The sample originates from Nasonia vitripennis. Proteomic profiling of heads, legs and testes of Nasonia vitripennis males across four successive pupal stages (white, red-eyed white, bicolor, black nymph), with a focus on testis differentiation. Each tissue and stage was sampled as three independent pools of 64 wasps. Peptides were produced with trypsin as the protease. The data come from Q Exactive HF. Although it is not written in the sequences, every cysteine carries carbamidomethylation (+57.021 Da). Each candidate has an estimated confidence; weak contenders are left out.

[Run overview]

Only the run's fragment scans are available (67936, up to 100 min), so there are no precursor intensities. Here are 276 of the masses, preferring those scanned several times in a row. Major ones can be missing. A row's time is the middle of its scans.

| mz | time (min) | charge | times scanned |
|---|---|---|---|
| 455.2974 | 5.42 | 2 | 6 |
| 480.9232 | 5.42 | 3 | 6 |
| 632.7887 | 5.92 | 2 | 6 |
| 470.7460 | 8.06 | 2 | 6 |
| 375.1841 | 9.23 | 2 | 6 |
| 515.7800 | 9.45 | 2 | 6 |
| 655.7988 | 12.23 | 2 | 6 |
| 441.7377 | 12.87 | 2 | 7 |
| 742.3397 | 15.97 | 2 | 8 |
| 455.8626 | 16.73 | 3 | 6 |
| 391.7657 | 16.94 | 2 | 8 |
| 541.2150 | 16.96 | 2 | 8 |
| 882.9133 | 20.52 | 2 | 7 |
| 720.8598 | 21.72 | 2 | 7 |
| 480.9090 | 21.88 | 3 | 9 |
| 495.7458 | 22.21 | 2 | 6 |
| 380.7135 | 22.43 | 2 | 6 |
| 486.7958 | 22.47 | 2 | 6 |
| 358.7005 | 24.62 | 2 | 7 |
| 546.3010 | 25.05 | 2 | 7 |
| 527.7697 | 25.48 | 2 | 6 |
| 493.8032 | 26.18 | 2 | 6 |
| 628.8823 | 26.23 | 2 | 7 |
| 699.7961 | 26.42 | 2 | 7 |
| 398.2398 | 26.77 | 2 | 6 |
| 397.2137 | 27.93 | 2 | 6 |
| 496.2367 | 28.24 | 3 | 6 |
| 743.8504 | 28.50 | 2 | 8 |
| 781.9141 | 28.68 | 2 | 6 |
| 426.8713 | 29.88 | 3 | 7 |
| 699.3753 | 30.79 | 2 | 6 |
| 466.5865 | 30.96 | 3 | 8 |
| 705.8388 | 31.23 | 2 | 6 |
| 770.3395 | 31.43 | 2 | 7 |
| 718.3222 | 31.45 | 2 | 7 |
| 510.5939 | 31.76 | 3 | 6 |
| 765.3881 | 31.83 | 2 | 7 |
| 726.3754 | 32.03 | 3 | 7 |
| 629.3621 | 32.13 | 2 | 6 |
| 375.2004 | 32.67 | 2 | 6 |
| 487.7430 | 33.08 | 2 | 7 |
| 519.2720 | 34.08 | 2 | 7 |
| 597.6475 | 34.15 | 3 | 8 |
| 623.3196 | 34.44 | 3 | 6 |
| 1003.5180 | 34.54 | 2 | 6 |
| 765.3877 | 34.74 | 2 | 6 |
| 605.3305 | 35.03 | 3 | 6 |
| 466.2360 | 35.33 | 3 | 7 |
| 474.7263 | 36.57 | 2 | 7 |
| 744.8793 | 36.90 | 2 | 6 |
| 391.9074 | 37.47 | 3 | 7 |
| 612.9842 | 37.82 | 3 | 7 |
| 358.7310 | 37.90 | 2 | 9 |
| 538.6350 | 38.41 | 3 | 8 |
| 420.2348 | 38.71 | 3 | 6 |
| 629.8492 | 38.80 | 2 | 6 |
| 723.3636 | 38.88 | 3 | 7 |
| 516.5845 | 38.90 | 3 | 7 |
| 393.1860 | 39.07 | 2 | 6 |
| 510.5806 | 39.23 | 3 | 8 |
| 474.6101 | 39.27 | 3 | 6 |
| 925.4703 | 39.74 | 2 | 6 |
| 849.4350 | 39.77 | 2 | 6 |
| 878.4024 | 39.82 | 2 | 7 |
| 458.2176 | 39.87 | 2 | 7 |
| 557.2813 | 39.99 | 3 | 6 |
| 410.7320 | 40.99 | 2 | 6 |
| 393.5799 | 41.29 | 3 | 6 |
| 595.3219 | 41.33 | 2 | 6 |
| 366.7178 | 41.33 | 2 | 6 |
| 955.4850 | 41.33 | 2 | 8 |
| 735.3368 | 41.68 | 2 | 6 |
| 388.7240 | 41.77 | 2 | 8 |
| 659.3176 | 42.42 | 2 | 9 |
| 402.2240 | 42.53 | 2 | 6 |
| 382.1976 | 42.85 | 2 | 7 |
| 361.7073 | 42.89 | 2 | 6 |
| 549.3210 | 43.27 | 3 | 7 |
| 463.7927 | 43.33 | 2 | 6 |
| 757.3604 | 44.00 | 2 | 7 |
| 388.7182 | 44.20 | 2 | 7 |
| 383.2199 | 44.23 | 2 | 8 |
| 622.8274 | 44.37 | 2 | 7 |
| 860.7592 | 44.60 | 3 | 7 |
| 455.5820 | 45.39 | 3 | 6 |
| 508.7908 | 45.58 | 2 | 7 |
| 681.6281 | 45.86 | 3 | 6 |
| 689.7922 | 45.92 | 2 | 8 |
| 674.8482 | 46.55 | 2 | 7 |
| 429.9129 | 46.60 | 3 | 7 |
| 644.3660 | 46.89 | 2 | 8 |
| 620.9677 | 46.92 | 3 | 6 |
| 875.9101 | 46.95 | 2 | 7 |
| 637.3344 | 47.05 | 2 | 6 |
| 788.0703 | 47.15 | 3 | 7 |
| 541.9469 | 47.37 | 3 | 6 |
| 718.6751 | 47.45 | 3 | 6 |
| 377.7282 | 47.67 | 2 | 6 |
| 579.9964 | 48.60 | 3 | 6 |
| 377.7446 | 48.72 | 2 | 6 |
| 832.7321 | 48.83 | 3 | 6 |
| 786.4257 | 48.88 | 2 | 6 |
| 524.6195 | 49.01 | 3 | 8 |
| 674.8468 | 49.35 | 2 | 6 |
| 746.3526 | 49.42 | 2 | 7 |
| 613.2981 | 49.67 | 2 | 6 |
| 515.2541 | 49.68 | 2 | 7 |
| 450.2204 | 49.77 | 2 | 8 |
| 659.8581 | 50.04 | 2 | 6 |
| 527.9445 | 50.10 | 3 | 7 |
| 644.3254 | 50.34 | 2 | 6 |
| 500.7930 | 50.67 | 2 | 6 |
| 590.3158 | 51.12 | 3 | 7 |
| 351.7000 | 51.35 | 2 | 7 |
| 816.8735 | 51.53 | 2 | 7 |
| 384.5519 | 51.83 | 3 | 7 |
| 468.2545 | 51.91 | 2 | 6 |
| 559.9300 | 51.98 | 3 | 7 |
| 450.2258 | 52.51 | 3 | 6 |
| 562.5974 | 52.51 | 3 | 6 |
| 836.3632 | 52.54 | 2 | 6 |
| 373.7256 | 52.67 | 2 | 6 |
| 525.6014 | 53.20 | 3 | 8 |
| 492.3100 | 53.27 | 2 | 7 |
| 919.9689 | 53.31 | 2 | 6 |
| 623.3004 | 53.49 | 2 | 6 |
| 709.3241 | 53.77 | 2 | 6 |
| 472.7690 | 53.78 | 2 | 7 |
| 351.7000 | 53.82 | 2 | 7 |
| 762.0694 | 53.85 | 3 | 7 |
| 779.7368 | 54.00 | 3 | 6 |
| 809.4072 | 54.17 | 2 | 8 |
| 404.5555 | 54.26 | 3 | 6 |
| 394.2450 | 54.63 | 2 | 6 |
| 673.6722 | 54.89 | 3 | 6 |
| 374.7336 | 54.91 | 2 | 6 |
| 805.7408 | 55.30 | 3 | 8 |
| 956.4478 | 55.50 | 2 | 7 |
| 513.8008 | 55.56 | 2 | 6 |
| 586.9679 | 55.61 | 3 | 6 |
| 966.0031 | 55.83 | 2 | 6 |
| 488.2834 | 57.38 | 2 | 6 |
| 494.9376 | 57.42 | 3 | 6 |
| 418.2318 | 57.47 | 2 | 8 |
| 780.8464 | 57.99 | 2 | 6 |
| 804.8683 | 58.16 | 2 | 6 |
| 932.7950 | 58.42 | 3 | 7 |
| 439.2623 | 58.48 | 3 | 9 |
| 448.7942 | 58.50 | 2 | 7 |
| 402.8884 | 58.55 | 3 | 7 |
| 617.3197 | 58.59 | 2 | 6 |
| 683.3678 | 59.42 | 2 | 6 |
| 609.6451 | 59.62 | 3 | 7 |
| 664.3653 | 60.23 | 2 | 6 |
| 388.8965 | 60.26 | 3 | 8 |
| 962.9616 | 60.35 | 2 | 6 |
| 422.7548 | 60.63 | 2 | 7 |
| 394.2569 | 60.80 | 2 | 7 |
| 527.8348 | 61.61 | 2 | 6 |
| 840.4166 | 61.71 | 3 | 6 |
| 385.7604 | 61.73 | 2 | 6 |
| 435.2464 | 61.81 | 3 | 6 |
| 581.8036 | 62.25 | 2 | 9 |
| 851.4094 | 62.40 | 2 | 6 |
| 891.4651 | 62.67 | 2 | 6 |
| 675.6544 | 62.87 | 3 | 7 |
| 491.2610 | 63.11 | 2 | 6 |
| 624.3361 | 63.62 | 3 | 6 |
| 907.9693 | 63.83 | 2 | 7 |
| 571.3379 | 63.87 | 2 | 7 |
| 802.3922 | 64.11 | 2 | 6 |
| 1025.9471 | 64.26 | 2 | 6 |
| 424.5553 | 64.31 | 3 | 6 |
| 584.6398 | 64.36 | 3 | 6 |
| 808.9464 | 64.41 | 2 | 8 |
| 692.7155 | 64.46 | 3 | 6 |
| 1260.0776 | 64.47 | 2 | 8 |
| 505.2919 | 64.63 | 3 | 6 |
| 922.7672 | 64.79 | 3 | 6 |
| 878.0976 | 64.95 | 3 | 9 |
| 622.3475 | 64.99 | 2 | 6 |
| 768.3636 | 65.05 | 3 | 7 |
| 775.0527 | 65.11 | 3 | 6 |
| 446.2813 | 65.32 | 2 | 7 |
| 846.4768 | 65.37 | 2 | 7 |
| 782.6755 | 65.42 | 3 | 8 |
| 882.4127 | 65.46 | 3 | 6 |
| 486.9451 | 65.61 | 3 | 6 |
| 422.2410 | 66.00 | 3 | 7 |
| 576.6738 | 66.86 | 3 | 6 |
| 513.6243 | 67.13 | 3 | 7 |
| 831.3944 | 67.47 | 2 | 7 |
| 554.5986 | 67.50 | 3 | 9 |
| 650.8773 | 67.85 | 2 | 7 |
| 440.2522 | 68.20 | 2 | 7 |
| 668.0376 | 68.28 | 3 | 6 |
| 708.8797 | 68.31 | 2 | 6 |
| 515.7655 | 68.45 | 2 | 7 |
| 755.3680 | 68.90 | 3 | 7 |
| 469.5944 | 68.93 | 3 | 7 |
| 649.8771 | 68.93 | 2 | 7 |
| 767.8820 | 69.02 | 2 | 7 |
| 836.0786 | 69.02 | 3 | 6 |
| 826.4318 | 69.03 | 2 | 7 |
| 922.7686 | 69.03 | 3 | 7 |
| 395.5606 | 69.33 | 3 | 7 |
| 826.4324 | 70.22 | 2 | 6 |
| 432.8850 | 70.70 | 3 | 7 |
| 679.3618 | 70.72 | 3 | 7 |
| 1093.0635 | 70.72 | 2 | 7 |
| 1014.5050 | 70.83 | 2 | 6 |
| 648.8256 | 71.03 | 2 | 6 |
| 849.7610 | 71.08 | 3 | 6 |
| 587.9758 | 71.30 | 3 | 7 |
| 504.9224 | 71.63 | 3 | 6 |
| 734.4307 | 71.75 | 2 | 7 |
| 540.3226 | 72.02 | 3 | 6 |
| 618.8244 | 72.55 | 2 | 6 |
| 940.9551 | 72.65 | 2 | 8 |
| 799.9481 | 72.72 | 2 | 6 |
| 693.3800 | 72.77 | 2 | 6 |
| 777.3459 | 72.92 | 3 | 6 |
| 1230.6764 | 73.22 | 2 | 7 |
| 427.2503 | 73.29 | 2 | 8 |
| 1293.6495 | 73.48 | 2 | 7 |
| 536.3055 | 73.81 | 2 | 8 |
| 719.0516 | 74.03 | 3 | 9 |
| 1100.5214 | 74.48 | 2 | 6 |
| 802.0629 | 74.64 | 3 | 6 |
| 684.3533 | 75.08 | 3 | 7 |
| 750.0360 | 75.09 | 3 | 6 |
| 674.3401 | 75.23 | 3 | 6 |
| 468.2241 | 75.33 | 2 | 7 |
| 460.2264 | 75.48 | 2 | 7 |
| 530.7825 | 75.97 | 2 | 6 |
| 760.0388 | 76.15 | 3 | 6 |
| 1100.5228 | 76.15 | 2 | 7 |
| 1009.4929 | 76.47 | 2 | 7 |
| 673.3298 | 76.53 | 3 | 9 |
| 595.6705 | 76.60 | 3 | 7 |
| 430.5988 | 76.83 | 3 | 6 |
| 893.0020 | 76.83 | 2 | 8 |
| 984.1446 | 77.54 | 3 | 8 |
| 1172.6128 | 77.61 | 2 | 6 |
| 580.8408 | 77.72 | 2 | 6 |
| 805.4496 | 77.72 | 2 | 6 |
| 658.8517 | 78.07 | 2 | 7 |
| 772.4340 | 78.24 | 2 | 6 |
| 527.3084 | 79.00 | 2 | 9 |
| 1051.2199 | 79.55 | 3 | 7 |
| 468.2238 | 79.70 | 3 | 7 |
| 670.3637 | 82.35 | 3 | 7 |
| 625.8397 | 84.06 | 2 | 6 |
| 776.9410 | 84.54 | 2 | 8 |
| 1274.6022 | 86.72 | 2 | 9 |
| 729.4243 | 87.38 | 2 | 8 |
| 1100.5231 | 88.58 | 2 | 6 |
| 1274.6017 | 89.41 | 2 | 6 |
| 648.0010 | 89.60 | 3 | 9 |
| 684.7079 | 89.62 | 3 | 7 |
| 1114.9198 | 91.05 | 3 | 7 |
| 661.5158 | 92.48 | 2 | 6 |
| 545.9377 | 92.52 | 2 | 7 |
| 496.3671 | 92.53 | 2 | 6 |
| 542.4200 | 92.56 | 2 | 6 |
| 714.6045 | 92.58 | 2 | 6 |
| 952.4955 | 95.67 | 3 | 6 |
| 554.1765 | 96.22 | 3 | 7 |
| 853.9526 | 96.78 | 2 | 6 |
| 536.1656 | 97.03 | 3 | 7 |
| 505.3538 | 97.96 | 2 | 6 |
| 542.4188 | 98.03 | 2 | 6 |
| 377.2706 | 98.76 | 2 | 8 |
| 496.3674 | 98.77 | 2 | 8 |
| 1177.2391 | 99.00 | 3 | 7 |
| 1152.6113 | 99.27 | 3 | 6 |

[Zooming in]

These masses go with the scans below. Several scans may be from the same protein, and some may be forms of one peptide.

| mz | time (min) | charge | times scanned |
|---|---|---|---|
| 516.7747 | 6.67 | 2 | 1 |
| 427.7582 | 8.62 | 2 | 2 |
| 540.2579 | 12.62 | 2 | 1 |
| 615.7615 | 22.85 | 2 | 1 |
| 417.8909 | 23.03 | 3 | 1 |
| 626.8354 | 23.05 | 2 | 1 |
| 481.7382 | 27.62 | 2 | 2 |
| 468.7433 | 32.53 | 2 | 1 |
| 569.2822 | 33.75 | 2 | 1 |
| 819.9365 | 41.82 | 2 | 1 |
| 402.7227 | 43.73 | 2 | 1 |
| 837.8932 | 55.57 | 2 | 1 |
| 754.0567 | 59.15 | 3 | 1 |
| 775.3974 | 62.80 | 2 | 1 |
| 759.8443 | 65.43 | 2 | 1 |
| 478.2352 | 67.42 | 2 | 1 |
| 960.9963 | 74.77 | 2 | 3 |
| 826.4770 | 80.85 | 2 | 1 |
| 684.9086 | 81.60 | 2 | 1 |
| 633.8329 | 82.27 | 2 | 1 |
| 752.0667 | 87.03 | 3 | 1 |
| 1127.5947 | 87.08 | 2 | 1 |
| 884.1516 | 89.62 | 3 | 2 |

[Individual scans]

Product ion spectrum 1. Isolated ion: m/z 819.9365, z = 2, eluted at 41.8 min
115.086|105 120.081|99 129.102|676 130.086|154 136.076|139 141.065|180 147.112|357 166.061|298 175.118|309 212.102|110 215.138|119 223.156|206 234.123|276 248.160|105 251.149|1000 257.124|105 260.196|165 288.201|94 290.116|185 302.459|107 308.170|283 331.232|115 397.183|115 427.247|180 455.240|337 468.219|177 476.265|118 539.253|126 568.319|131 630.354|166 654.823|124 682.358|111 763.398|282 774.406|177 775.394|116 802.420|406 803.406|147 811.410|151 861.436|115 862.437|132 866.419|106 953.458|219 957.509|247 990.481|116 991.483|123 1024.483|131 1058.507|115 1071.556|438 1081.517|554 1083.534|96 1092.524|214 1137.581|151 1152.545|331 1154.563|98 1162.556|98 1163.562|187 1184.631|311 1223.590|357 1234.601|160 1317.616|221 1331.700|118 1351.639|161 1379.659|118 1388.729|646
Top candidate: LHGFINGGNVNNAALK (confidence 99%)
What each peak is:
147.11,y1
260.20,y2
331.23,y3
630.35,y6
957.51,y10
1071.56,y11
1184.63,y12
1331.70,y13
1388.73,y14
763.40,y15^2+
251.15,b2
308.17,b3
455.24,b4
568.32,b5
682.36,b6
654.82,b13^2+
1379.66,b14
129.10,y1-H2O
130.09,y1-NH3
223.16,a2
427.25,a4
257.12,internal-NAA
120.08,immonium F
Another precursor seems to contribute: GTQGAAAGASDQFDITK, charge 2, m/z 819.39; its peaks: y2 248.16, y7 866.42, y8 953.46, y10 1081.52, y11 1152.55, y12 1223.59, y14 1351.64

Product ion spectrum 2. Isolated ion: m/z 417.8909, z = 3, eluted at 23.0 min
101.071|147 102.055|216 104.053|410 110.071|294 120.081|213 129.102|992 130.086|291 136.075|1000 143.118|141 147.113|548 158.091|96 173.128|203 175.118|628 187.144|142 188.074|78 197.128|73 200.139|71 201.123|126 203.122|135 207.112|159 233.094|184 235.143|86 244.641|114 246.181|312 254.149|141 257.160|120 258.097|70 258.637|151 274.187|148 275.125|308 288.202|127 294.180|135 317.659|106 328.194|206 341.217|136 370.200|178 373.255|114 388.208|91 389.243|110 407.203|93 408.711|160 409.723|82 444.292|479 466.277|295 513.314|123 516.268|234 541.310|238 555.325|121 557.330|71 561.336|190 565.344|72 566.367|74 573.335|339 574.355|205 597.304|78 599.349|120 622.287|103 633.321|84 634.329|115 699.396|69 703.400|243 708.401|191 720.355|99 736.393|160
Top candidate: HHLQYEAVVR (confidence 99%)
What each peak is:
175.12,y1
274.19,y2
373.26,y3
444.29,y4
573.34,y5
736.39,y6
275.13,b2
388.21,b3
516.27,b4
258.64,b4^2+
158.09,y1-NH3
257.16,y2-NH3
555.33,y5-H2O
370.20,b3-H2O
101.07,immonium Q
102.06,immonium E
110.07,immonium H
136.08,immonium Y

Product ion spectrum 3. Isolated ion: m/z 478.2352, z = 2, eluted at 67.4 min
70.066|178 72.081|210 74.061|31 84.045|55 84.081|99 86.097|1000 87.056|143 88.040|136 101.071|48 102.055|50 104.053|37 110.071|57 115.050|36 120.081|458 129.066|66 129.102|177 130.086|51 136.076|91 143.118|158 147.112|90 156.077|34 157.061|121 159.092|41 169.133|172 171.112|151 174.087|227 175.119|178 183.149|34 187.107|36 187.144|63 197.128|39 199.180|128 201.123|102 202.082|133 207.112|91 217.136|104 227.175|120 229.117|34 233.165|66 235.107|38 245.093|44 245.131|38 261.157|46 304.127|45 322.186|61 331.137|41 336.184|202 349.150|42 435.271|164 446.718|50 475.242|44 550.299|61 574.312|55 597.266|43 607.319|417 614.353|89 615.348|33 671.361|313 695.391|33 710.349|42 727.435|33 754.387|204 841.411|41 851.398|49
Top candidate: NSFGDLFR (confidence 99%)
What each peak is:
175.12,y1
322.19,y2
435.27,y3
550.30,y4
607.32,y5
754.39,y6
841.41,y7
202.08,b2
349.15,b3
331.14,b3-H2O
87.06,a1
174.09,a2
201.12,internal-DL-CO
207.11,internal-SF-CO
229.12,internal-DL
233.17,internal-LF-CO
235.11,internal-SF
261.16,internal-LF
86.10,immonium L/I
88.04,immonium D
120.08,immonium F

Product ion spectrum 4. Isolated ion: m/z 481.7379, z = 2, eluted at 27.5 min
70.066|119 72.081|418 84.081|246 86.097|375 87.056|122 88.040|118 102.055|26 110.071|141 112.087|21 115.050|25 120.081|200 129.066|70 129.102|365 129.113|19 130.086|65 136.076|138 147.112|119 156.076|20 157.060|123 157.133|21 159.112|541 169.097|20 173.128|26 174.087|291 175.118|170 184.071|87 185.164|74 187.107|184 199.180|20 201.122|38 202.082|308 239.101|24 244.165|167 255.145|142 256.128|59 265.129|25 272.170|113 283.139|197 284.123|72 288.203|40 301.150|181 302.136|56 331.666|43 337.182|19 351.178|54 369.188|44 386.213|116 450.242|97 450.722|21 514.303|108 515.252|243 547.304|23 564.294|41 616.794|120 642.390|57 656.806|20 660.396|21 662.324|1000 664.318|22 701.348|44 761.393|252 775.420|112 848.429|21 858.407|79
Top candidate: NSVFENPR (confidence 99%)
What each peak is:
175.12,y1
272.17,y2
386.21,y3
515.25,y4
662.32,y5
331.67,y5^2+
761.39,y6
848.43,y7
202.08,b2
301.15,b3
255.15,y2-NH3
369.19,y3-NH3
184.07,b2-H2O
283.14,b3-H2O
284.12,b3-NH3
87.06,a1
174.09,a2
70.07,immonium P
72.08,immonium V
102.06,immonium E
112.09,immonium R-NH3
120.08,immonium F
129.11,immonium R
Another precursor seems to contribute: SVDITTTPK, charge 2, m/z 481.26; its peaks: y1 147.11, b2 187.11, y2 244.17, b3 302.14, y5 547.30, y6 660.40, y7 775.42

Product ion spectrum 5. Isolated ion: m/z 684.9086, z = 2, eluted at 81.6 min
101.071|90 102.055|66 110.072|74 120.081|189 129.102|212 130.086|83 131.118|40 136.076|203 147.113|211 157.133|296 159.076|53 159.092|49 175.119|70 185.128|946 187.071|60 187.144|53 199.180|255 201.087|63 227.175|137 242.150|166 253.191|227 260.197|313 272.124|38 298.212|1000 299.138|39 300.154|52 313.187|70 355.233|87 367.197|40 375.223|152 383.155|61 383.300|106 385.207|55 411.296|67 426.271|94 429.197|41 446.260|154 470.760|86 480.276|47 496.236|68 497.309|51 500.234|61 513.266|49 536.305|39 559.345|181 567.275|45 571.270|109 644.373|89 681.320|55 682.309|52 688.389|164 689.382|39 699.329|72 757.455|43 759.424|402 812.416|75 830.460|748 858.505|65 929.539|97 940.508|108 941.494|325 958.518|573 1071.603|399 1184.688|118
Top candidate: LALLQAAELADIK (confidence 99%)
What each peak is:
147.11,y1
260.20,y2
375.22,y3
446.26,y4
559.35,y5
688.39,y6
759.42,y7
830.46,y8
958.52,y9
1071.60,y10
536.31,y10^2+
1184.69,y11
185.13,b2
298.21,b3
411.30,b4
129.10,y1-H2O
130.09,y1-NH3
940.51,y9-H2O
941.49,y9-NH3
470.76,y9-H2O^2+
157.13,a2
383.30,a4
159.08,internal-AD-CO
187.07,internal-AD
199.18,internal-LL-CO
201.09,internal-AE
227.18,internal-LL
242.15,internal-LQ
272.12,internal-AAE
300.15,internal-LAD
313.19,internal-LQA
355.23,internal-LLQ
385.21,internal-AAEL
426.27,internal-ALLQ
429.20,internal-ELAD
101.07,immonium Q
102.06,immonium E

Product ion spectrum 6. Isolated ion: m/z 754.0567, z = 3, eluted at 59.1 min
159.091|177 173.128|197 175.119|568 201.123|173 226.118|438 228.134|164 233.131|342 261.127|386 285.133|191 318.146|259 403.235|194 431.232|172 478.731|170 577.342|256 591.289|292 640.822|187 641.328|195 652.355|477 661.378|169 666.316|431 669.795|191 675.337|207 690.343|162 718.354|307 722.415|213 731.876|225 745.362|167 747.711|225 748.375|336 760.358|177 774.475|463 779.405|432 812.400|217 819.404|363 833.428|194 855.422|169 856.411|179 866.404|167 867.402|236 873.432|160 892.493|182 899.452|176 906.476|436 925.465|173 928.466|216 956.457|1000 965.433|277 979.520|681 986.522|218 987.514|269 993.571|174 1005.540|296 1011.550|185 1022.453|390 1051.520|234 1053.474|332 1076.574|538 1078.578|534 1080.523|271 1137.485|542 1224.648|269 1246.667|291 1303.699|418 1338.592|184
Top candidate: ERGFVETHPQVSILGVGYDR picked at isotope +1 (confidence 99%)
What each peak is:
175.12,y1
666.32,y6
779.41,y7
892.49,y8
979.52,y9
1078.58,y10
1303.70,y12
652.36,y12^2+
987.51,y18^2+
718.35,b6
819.40,b7
956.46,b8
478.73,b8^2+
591.29,b10^2+
640.82,b11^2+
675.34,b12-H2O^2+
731.88,b13-H2O^2+
928.47,a8
747.71,p-H2O^3+
641.33,b11^2+ isotope

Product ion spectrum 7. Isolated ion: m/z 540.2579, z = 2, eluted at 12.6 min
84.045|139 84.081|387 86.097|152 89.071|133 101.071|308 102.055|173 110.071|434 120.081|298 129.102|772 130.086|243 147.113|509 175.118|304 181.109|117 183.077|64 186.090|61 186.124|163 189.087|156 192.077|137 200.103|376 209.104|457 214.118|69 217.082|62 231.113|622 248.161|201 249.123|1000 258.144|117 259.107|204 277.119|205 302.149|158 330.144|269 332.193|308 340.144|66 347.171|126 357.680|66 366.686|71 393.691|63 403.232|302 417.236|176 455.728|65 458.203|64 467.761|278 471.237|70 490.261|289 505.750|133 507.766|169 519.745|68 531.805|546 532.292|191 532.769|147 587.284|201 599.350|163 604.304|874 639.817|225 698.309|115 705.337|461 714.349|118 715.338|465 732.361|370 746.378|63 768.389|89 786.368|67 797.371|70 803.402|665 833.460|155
Top candidate: EFAQNSAGQK (confidence 99%)
What each peak is:
147.11,y1
332.19,y3
403.23,y4
490.26,y5
604.30,y6
732.36,y7
366.69,y7^2+
803.40,y8
277.12,b2
129.10,y1-H2O
130.09,y1-NH3
258.14,y2-NH3
587.28,y6-NH3
714.35,y7-H2O
715.34,y7-NH3
357.68,y7-H2O^2+
786.37,y8-NH3
393.69,y8-NH3^2+
259.11,b2-H2O
330.14,b3-H2O
458.20,b4-H2O
102.06,a1
249.12,a2
200.10,internal-AQ
347.17,internal-FAQ
84.05,immonium E-H2O
84.08,immonium K-NH3
101.07,immonium Q
120.08,immonium F

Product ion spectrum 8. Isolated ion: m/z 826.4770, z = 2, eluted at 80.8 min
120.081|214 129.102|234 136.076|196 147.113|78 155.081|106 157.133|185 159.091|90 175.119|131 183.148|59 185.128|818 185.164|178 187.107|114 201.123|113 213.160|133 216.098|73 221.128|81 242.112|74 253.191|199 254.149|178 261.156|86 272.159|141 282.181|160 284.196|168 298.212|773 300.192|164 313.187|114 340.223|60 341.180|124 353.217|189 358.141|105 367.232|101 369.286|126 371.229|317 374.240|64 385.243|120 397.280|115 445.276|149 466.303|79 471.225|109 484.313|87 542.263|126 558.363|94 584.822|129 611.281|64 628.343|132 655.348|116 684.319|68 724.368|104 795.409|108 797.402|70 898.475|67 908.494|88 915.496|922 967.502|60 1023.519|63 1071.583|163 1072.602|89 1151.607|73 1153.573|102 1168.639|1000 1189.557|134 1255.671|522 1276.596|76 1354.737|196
Top candidate: IAIVSPGVPMEIALNK (confidence 99%)
What each peak is:
147.11,y1
261.16,y2
374.24,y3
445.28,y4
558.36,y5
915.50,y8
1071.58,y10
1168.64,y11
584.82,y11^2+
1255.67,y12
628.34,y12^2+
1354.74,y13
185.13,b2
298.21,b3
397.28,b4
484.31,b5
129.10,y1-H2O
898.48,y8-NH3
1151.61,y11-NH3
466.30,b5-H2O
157.13,a2
369.29,a4
155.08,internal-PG
185.16,internal-IV-CO
187.11,internal-VS
213.16,internal-IV
242.11,internal-SPG
254.15,internal-PGV
282.18,internal-IVS-H2O
284.20,internal-AIV
300.19,internal-IVS
341.18,internal-VSPG
358.14,internal-PME
371.23,internal-AIVS
471.23,internal-PMEI
542.26,internal-PMEIA
611.28,internal-PGVPME
655.35,internal-PMEIAL

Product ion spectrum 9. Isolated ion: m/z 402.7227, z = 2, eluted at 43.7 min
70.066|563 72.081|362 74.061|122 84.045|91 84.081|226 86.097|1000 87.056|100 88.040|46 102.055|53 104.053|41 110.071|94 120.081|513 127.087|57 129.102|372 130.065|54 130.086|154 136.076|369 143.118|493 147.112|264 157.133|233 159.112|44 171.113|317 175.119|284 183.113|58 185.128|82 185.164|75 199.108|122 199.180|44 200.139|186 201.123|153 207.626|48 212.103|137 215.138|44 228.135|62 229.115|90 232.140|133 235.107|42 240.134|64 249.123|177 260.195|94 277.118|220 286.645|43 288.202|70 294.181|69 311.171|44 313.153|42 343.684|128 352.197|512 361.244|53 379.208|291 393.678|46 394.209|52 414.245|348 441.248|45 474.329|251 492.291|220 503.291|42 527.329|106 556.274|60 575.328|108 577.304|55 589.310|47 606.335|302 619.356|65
Top candidate: TPNLFGR (confidence 99%)
What each peak is:
175.12,y1
232.14,y2
379.21,y3
492.29,y4
606.34,y5
352.20,y6^2+
199.11,b2
313.15,b3
589.31,y5-NH3
343.68,y6-NH3^2+
556.27,b5-NH3
74.06,a1
171.11,a2
394.21,p-NH3^2+
200.14,internal-NL-CO
212.10,internal-PN
228.14,internal-NL
70.07,immonium P
86.10,immonium L/I
87.06,immonium N
120.08,immonium F

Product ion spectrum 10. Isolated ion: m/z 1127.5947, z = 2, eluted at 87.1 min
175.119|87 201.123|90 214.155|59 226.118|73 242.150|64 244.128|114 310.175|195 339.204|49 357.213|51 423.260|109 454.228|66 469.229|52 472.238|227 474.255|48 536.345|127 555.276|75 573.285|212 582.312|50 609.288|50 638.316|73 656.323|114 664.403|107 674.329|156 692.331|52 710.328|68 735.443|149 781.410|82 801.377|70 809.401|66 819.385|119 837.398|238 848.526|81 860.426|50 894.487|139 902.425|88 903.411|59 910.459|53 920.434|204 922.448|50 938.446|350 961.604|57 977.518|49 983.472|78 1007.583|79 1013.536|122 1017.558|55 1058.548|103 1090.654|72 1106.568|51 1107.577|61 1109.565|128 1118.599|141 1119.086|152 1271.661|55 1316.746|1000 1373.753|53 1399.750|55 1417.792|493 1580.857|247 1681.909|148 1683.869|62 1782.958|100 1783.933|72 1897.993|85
Top candidate: LDKDTTYTPEELLAQLLYK (confidence 99%)
What each peak is:
310.18,y2
423.26,y3
536.35,y4
664.40,y5
735.44,y6
848.53,y7
961.60,y8
1090.65,y9
1316.75,y11
1417.79,y12
1580.86,y13
1681.91,y14
1782.96,y15
1897.99,y16
1013.54,y17^2+
357.21,b3
472.24,b4
573.29,b5
674.33,b6
837.40,b7
938.45,b8
339.20,b3-H2O
454.23,b4-H2O
555.28,b5-H2O
656.32,b6-H2O
819.39,b7-H2O
920.43,b8-H2O
201.12,a2
809.40,a7
1118.60,p-H2O^2+
1119.09,p-NH3^2+
214.16,internal-QL-CO
242.15,internal-QL
244.13,internal-DK
469.23,internal-PEEL
582.31,internal-PEELL

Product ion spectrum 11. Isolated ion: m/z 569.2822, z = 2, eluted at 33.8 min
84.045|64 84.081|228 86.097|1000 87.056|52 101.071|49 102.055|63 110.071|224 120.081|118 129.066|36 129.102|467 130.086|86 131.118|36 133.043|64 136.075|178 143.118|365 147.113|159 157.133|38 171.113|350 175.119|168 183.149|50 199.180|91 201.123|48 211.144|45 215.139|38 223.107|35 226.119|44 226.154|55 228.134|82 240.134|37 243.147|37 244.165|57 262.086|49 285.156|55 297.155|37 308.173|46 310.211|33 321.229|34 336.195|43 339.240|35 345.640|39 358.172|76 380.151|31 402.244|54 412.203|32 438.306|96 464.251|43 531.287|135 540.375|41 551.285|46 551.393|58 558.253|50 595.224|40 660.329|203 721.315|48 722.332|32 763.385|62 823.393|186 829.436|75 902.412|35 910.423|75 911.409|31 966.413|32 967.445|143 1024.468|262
Top candidate: LGGSYEENLR (confidence 99%)
What each peak is:
175.12,y1
402.24,y3
531.29,y4
660.33,y5
823.39,y6
412.20,y6^2+
910.42,y7
967.45,y8
1024.47,y9
171.11,b2
228.13,b3
297.16,b4-H2O
143.12,a2
84.05,immonium E-H2O
86.10,immonium L/I
87.06,immonium N
102.06,immonium E
136.08,immonium Y

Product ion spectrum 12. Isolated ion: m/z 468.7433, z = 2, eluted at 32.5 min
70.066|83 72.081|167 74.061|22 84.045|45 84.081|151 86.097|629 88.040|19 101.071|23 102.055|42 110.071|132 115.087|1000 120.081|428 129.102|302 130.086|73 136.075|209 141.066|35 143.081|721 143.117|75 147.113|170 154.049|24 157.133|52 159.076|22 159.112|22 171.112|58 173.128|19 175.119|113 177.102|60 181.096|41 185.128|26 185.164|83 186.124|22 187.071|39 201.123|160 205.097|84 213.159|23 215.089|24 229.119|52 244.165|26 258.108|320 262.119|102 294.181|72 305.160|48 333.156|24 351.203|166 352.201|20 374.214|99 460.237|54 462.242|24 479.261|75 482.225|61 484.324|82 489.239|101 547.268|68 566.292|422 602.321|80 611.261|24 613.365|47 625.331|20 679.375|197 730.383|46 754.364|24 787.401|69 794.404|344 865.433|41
Top candidate: AADLSQGFK (confidence 99%)
What each peak is:
147.11,y1
294.18,y2
351.20,y3
479.26,y4
566.29,y5
679.38,y6
794.40,y7
865.43,y8
143.08,b2
258.11,b3
129.10,y1-H2O
130.09,y1-NH3
115.09,a2
159.08,internal-AD-CO
173.13,internal-LS-CO
187.07,internal-AD
201.12,internal-LS
229.12,internal-DL
84.05,immonium Q-NH3
84.08,immonium K-NH3
86.10,immonium L/I
88.04,immonium D
101.07,immonium Q
120.08,immonium F
Another precursor seems to contribute: FGGALDGAAR, charge 2, m/z 467.74; its peaks: y1 175.12, b2 205.10, b3 262.12, b4 333.16, y4 374.21, y5 489.24, y6 602.32, y8 730.38, y9 787.40

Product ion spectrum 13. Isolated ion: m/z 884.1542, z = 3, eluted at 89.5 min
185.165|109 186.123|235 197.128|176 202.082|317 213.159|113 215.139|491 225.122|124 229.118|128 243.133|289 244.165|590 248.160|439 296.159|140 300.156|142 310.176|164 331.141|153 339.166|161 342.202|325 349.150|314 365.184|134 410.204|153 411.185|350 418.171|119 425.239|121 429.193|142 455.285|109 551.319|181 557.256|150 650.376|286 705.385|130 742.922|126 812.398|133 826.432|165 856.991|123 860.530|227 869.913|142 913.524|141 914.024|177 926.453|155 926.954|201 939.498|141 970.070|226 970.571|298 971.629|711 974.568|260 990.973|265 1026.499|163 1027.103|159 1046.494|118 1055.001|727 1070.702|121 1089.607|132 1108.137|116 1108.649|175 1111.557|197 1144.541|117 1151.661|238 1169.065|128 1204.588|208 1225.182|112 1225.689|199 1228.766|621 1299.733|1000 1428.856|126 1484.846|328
Top candidate: NSFSYILDLIGKPIDNPIVQLYK (confidence 99%)
What each peak is:
310.18,y2
551.32,y4
650.38,y5
860.53,y7
974.57,y8
1089.61,y9
1299.73,y11
1484.85,y13
742.92,y13^2+
913.52,y16^2+
970.07,y17^2+
1108.14,y19^2+
1151.66,y20^2+
1225.18,y21^2+
202.08,b2
349.15,b3
331.14,b3-H2O
418.17,b4-H2O
342.20,internal-ILD
455.29,internal-ILDL
914.02,y16^2+ isotope
970.57,y17^2+ isotope
1225.69,y21^2+ isotope

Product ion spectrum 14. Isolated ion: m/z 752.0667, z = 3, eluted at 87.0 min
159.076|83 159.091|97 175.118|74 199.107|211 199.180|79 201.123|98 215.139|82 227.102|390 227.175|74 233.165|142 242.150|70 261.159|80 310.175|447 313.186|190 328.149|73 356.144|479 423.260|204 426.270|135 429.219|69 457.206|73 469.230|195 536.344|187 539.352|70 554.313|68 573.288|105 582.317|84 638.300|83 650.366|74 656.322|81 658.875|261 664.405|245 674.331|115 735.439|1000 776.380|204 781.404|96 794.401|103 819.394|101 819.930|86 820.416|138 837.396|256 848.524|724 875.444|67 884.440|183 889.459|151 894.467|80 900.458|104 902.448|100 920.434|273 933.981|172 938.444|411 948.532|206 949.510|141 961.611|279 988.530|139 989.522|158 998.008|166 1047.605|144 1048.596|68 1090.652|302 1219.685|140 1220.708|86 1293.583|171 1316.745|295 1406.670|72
Same neutral mass as scan 10, at another charge and at about the same time. Shared peaks include scan 10's y3, y4, y5, y6, y7, y8, y9 and y11.
Top candidate: LDKDTTYTPEELLAQLLYK (confidence 99%)
What each peak is:
310.18,y2
423.26,y3
536.34,y4
664.41,y5
735.44,y6
848.52,y7
961.61,y8
1090.65,y9
1219.69,y10
1316.75,y11
658.88,y11^2+
573.29,b5
674.33,b6
837.40,b7
938.44,b8
1293.58,b11
1406.67,b12
650.37,y11-NH3^2+
656.32,b6-H2O
819.39,b7-H2O
920.43,b8-H2O
201.12,a2
199.11,internal-TP
199.18,internal-LL-CO
227.10,internal-PE
227.18,internal-LL
242.15,internal-QL
313.19,internal-LAQ
328.15,internal-TPE
356.14,internal-PEE
426.27,internal-LLAQ
469.23,internal-PEEL
582.32,internal-PEELL

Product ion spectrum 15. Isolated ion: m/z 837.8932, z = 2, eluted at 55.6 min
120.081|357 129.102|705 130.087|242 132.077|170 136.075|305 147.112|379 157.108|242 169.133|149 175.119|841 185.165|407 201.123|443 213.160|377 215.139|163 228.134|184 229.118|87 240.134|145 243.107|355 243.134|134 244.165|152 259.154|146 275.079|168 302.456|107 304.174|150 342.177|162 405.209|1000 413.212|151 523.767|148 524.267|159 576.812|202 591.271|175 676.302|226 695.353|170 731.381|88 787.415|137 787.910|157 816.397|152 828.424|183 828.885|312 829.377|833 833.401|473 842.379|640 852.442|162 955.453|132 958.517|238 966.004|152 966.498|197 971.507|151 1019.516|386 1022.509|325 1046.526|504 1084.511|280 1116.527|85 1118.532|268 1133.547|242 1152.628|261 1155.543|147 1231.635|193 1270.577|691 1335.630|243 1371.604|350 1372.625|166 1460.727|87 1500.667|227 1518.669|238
Top candidate: RFPYYDIEADTER (confidence 99%)
What each peak is:
175.12,y1
405.21,y3
591.27,y5
833.40,y7
1518.67,y12
304.17,b2
842.38,b6
955.45,b7
1084.51,b8
1155.54,b9
1270.58,b10
1371.60,b11
1500.67,b12
157.11,y1-H2O
828.89,p-H2O^2+
829.38,p-NH3^2+
201.12,internal-DI-CO
215.14,internal-IE-CO
229.12,internal-DI
243.13,internal-IE
120.08,immonium F
136.08,immonium Y

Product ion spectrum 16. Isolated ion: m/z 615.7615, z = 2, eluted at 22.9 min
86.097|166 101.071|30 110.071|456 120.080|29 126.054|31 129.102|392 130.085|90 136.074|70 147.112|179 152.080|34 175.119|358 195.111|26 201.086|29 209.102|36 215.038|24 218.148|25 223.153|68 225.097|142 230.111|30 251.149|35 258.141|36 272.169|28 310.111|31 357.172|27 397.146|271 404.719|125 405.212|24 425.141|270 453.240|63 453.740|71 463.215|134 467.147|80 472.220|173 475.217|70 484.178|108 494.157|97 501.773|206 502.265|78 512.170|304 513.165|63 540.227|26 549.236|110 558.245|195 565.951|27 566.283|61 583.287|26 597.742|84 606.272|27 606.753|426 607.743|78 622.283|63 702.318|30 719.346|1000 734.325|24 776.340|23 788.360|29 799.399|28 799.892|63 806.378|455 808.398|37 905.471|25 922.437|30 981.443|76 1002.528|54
Top candidate: DGDHSPFGQDR (confidence 99%)
What each peak is:
175.12,y1
475.22,y4
622.28,y5
719.35,y6
806.38,y7
472.22,y8^2+
558.25,y10^2+
425.14,b4
512.17,b5
702.32,y6-NH3
788.36,y7-H2O
463.22,y8-H2O^2+
549.24,y10-H2O^2+
494.16,b5-H2O
397.15,a4
484.18,a5
606.75,p-H2O^2+
225.10,internal-HS
310.11,internal-GDH
101.07,immonium Q
110.07,immonium H
120.08,immonium F

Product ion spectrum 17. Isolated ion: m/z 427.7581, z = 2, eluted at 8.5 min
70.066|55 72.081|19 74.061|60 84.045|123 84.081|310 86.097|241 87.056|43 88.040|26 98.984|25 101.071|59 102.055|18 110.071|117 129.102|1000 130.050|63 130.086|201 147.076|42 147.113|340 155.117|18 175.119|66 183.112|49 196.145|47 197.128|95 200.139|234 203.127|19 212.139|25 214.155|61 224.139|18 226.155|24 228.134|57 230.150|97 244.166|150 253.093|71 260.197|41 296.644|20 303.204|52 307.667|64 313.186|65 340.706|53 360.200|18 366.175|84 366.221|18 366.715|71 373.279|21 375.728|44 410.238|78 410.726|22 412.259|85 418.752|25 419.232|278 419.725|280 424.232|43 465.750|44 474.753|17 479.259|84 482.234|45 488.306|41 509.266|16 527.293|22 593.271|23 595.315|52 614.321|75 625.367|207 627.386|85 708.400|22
Top candidate: TKHDIIK (confidence 99%)
What each peak is:
147.11,y1
260.20,y2
373.28,y3
488.31,y4
625.37,y5
313.19,y5^2+
230.15,b2
482.23,b4
595.32,b5
708.40,b6
129.10,y1-H2O
130.09,y1-NH3
212.14,b2-H2O
74.06,a1
418.75,p-H2O^2+
366.18,internal-HDI
479.26,internal-HDII
84.08,immonium K-NH3
86.10,immonium L/I
88.04,immonium D
110.07,immonium H

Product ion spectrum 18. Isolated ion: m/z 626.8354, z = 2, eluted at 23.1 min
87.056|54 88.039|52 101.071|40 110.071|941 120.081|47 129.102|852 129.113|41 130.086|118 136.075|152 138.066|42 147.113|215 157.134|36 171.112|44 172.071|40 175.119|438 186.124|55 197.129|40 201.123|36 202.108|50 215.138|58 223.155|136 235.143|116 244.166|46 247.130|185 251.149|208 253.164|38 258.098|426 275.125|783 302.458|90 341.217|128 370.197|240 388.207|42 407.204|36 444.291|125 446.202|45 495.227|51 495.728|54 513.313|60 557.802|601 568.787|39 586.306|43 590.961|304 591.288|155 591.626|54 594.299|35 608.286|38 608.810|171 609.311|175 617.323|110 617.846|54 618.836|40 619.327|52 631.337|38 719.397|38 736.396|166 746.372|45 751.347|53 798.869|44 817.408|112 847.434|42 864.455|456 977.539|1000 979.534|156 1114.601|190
Top candidate: HHLQYEAVVR picked at isotope +1 (confidence 99%)
What each peak is:
175.12,y1
444.29,y4
736.40,y6
864.46,y7
977.54,y8
1114.60,y9
557.80,y9^2+
275.13,b2
388.21,b3
847.43,y7-NH3
370.20,b3-H2O
247.13,a2
617.32,p-H2O^2+
171.11,internal-AV
223.16,internal-HL-CO
251.15,internal-HL
101.07,immonium Q
110.07,immonium H
129.11,immonium R
136.08,immonium Y

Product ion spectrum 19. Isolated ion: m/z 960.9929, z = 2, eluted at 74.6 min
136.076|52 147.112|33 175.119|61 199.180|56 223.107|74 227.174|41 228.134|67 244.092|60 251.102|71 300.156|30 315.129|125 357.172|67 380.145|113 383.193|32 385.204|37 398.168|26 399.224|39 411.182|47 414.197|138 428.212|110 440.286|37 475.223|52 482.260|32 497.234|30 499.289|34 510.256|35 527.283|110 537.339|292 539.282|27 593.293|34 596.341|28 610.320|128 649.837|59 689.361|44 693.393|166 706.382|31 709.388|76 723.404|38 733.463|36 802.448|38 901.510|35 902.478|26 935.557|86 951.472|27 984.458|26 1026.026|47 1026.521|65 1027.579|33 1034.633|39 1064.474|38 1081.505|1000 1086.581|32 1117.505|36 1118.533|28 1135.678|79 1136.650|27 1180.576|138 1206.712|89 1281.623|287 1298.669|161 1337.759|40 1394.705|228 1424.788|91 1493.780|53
Top candidate: INEAVITVPGYFNQAER (confidence 99%)
What each peak is:
175.12,y1
984.46,y8
1081.51,y9
1180.58,y10
1281.62,y11
1394.71,y12
1493.78,y13
228.13,b2
428.21,b4
527.28,b5
1064.47,y9-NH3
510.26,b5-NH3
723.40,b7-H2O
499.29,a5
244.09,internal-NE
300.16,internal-EAV
315.13,internal-NEA
414.20,internal-NEAV
136.08,immonium Y
Another precursor seems to contribute: IIGDVSMATVTTPVPPPVK, charge 2, m/z 961.54; its peaks: y1 147.11, b2 227.17, b4 399.22, y4 440.29, y5 537.34, y7 733.46, y9 935.56, y11 1135.68, y12 1206.71, y13 1337.76, y14 1424.79

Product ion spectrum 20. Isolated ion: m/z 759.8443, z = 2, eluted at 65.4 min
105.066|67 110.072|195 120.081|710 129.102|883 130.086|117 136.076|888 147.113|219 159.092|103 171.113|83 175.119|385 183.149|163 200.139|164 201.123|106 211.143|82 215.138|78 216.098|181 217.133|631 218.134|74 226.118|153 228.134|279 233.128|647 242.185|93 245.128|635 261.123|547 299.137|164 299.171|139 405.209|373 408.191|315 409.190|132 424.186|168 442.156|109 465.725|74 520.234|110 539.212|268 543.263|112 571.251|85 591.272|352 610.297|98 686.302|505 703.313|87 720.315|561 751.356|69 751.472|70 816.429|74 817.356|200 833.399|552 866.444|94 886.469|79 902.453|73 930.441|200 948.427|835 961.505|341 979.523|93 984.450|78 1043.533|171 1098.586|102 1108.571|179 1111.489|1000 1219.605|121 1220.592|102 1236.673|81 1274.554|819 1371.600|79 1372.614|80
Compared with scan 15, this peptide measures about 156.10 Da lighter. Shared peaks include scan 15's y1, y3, y5 and y7.
Top candidate: FPYYDIEADTER (confidence 99%)
What each peak is:
175.12,y1
405.21,y3
520.23,y4
591.27,y5
720.32,y6
833.40,y7
948.43,y8
1111.49,y9
1274.55,y10
1371.60,y11
686.30,y11^2+
245.13,b2
408.19,b3
571.25,b4
217.13,a2
543.26,a4
233.13,internal-PY-CO
261.12,internal-PY
424.19,internal-PYY
539.21,internal-PYYD
120.08,immonium F
136.08,immonium Y
1372.61,y11 isotope

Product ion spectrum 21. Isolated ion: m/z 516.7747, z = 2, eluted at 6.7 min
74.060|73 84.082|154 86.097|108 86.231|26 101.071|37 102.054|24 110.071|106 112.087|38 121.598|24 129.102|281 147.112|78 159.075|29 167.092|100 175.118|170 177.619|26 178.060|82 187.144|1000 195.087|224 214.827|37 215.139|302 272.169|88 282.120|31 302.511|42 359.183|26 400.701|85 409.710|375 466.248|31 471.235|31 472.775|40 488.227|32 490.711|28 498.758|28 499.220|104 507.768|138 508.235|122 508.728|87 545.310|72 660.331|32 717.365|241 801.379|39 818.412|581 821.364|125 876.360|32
Top candidate: TLTGDQNKR (confidence 99%)
What each peak is:
175.12,y1
545.31,y4
660.33,y5
717.37,y6
359.18,y6^2+
818.41,y7
409.71,y7^2+
466.25,y8^2+
215.14,b2
488.23,b5
801.38,y7-NH3
400.70,y7-H2O^2+
74.06,a1
187.14,a2
507.77,p-H2O^2+
159.08,internal-TG
84.08,immonium K-NH3
86.10,immonium L/I
101.07,immonium Q
112.09,immonium R-NH3

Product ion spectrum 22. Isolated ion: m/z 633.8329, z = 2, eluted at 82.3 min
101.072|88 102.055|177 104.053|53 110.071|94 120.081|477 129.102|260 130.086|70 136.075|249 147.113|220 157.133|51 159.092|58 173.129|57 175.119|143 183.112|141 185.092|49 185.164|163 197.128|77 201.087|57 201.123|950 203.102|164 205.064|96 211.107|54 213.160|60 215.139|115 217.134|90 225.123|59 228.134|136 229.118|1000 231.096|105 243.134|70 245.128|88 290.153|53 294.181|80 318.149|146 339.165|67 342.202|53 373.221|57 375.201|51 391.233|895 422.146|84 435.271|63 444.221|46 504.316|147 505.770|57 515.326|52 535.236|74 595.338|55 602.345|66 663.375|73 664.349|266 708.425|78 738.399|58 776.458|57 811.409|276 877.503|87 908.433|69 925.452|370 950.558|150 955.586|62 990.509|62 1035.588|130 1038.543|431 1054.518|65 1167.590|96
Top candidate: VELNFCLPFK (confidence 99%)
What each peak is:
147.11,y1
294.18,y2
391.23,y3
504.32,y4
664.35,y5
811.41,y6
925.45,y7
1038.54,y8
1167.59,y9
229.12,b2
342.20,b3
129.10,y1-H2O
130.09,y1-NH3
373.22,y3-H2O
908.43,y7-NH3
211.11,b2-H2O
201.12,a2
215.14,internal-EL-CO
217.13,internal-PF-CO
225.12,internal-EL-H2O
228.13,internal-LN
243.13,internal-EL
245.13,internal-PF
375.20,internal-LNF
422.15,internal-NFC
535.24,internal-LNFC
102.06,immonium E
120.08,immonium F

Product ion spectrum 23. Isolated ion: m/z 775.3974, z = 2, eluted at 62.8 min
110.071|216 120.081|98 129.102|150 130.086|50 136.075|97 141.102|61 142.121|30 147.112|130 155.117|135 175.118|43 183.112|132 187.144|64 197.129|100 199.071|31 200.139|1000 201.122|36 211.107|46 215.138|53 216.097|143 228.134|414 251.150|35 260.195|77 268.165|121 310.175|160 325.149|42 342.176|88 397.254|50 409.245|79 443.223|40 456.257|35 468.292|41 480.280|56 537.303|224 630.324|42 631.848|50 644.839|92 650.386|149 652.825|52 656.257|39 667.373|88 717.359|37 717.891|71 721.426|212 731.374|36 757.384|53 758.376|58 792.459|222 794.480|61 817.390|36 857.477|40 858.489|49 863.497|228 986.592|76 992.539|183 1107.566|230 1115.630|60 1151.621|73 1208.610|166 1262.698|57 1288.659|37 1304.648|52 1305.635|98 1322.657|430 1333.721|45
Top candidate: NINTDEAAALGAVYK (confidence 99%)
What each peak is:
147.11,y1
310.18,y2
409.25,y3
480.28,y4
537.30,y5
650.39,y6
721.43,y7
792.46,y8
863.50,y9
992.54,y10
1107.57,y11
1208.61,y12
1322.66,y13
228.13,b2
342.18,b3
443.22,b4
129.10,y1-H2O
130.09,y1-NH3
1304.65,y13-H2O
1305.64,y13-NH3
652.83,y13-H2O^2+
211.11,b2-NH3
325.15,b3-NH3
200.14,a2
216.10,internal-NT
136.08,immonium Y

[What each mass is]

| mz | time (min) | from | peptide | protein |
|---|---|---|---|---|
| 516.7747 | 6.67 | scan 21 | TLTGDQNKR | Bacterial surface antigen (D15) domain-containing protein (A0A7M7GK82) |
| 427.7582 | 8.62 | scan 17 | TKHDIIK | Bacterial surface antigen (D15) domain-containing protein (A0A7M7GK82) |
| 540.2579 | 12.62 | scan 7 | EFAQNSAGQK | Hypoxia up-regulated protein 1 (A0A7M7H442) |
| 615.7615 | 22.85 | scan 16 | DGDHSPFGQDR | Bacterial surface antigen (D15) domain-containing protein (A0A7M7GK82) |
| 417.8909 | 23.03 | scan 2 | HHLQYEAVVR | Bacterial surface antigen (D15) domain-containing protein (A0A7M7GK82) |
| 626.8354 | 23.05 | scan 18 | HHLQYEAVVR picked at isotope +1 | Bacterial surface antigen (D15) domain-containing protein (A0A7M7GK82) |
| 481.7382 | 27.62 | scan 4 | NSVFENPR | Hypoxia up-regulated protein 1 (A0A7M7H442) |
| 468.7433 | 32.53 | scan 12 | AADLSQGFK | Hypoxia up-regulated protein 1 (A0A7M7H442) |
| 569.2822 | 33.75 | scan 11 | LGGSYEENLR | Bacterial surface antigen (D15) domain-containing protein (A0A7M7GK82) |
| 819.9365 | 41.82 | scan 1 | LHGFINGGNVNNAALK | Bacterial surface antigen (D15) domain-containing protein (A0A7M7GK82) |
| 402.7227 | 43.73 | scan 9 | TPNLFGR | Bacterial surface antigen (D15) domain-containing protein (A0A7M7GK82) |
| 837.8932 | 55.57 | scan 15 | RFPYYDIEADTER | Hypoxia up-regulated protein 1 (A0A7M7H442) |
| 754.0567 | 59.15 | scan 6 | ERGFVETHPQVSILGVGYDR picked at isotope +1 | Hypoxia up-regulated protein 1 (A0A7M7H442) |
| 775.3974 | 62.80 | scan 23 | NINTDEAAALGAVYK | Hypoxia up-regulated protein 1 (A0A7M7H442) |
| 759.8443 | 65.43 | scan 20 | FPYYDIEADTER | Hypoxia up-regulated protein 1 (A0A7M7H442) |
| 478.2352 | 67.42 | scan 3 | NSFGDLFR | Bacterial surface antigen (D15) domain-containing protein (A0A7M7GK82) |
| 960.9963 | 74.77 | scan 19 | INEAVITVPGYFNQAER | Hypoxia up-regulated protein 1 (A0A7M7H442) |
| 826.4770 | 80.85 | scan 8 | IAIVSPGVPMEIALNK | Hypoxia up-regulated protein 1 (A0A7M7H442) |
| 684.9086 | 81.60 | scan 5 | LALLQAAELADIK | Hypoxia up-regulated protein 1 (A0A7M7H442) |
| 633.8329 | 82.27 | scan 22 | VELNFCLPFK | Bacterial surface antigen (D15) domain-containing protein (A0A7M7GK82) |
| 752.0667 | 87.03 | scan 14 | LDKDTTYTPEELLAQLLYK | Hypoxia up-regulated protein 1 (A0A7M7H442) |
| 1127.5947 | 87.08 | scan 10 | LDKDTTYTPEELLAQLLYK | Hypoxia up-regulated protein 1 (A0A7M7H442) |
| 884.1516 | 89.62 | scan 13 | NSFSYILDLIGKPIDNPIVQLYK | Hypoxia up-regulated protein 1 (A0A7M7H442) |

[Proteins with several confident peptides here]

- Scans 1, 2, 3, 9, 11, 16, 17, 18, 21 and 22: 9 peptides of Bacterial surface antigen (D15) domain-containing protein (A0A7M7GK82). These scans cover residues 33-52, 76-82, 167-173, 247-256, 407-440 and 464-473 of its 492 residues.
- Scans 4, 5, 6, 7, 8, 10, 12, 13, 14, 15, 19, 20 and 23: 12 peptides of Hypoxia up-regulated protein 1 (A0A7M7H442). These scans cover residues 41-56, 89-111, 113-125, 132-150, 153-192, 246-265, 292-299 and 402-425 of its 938 residues.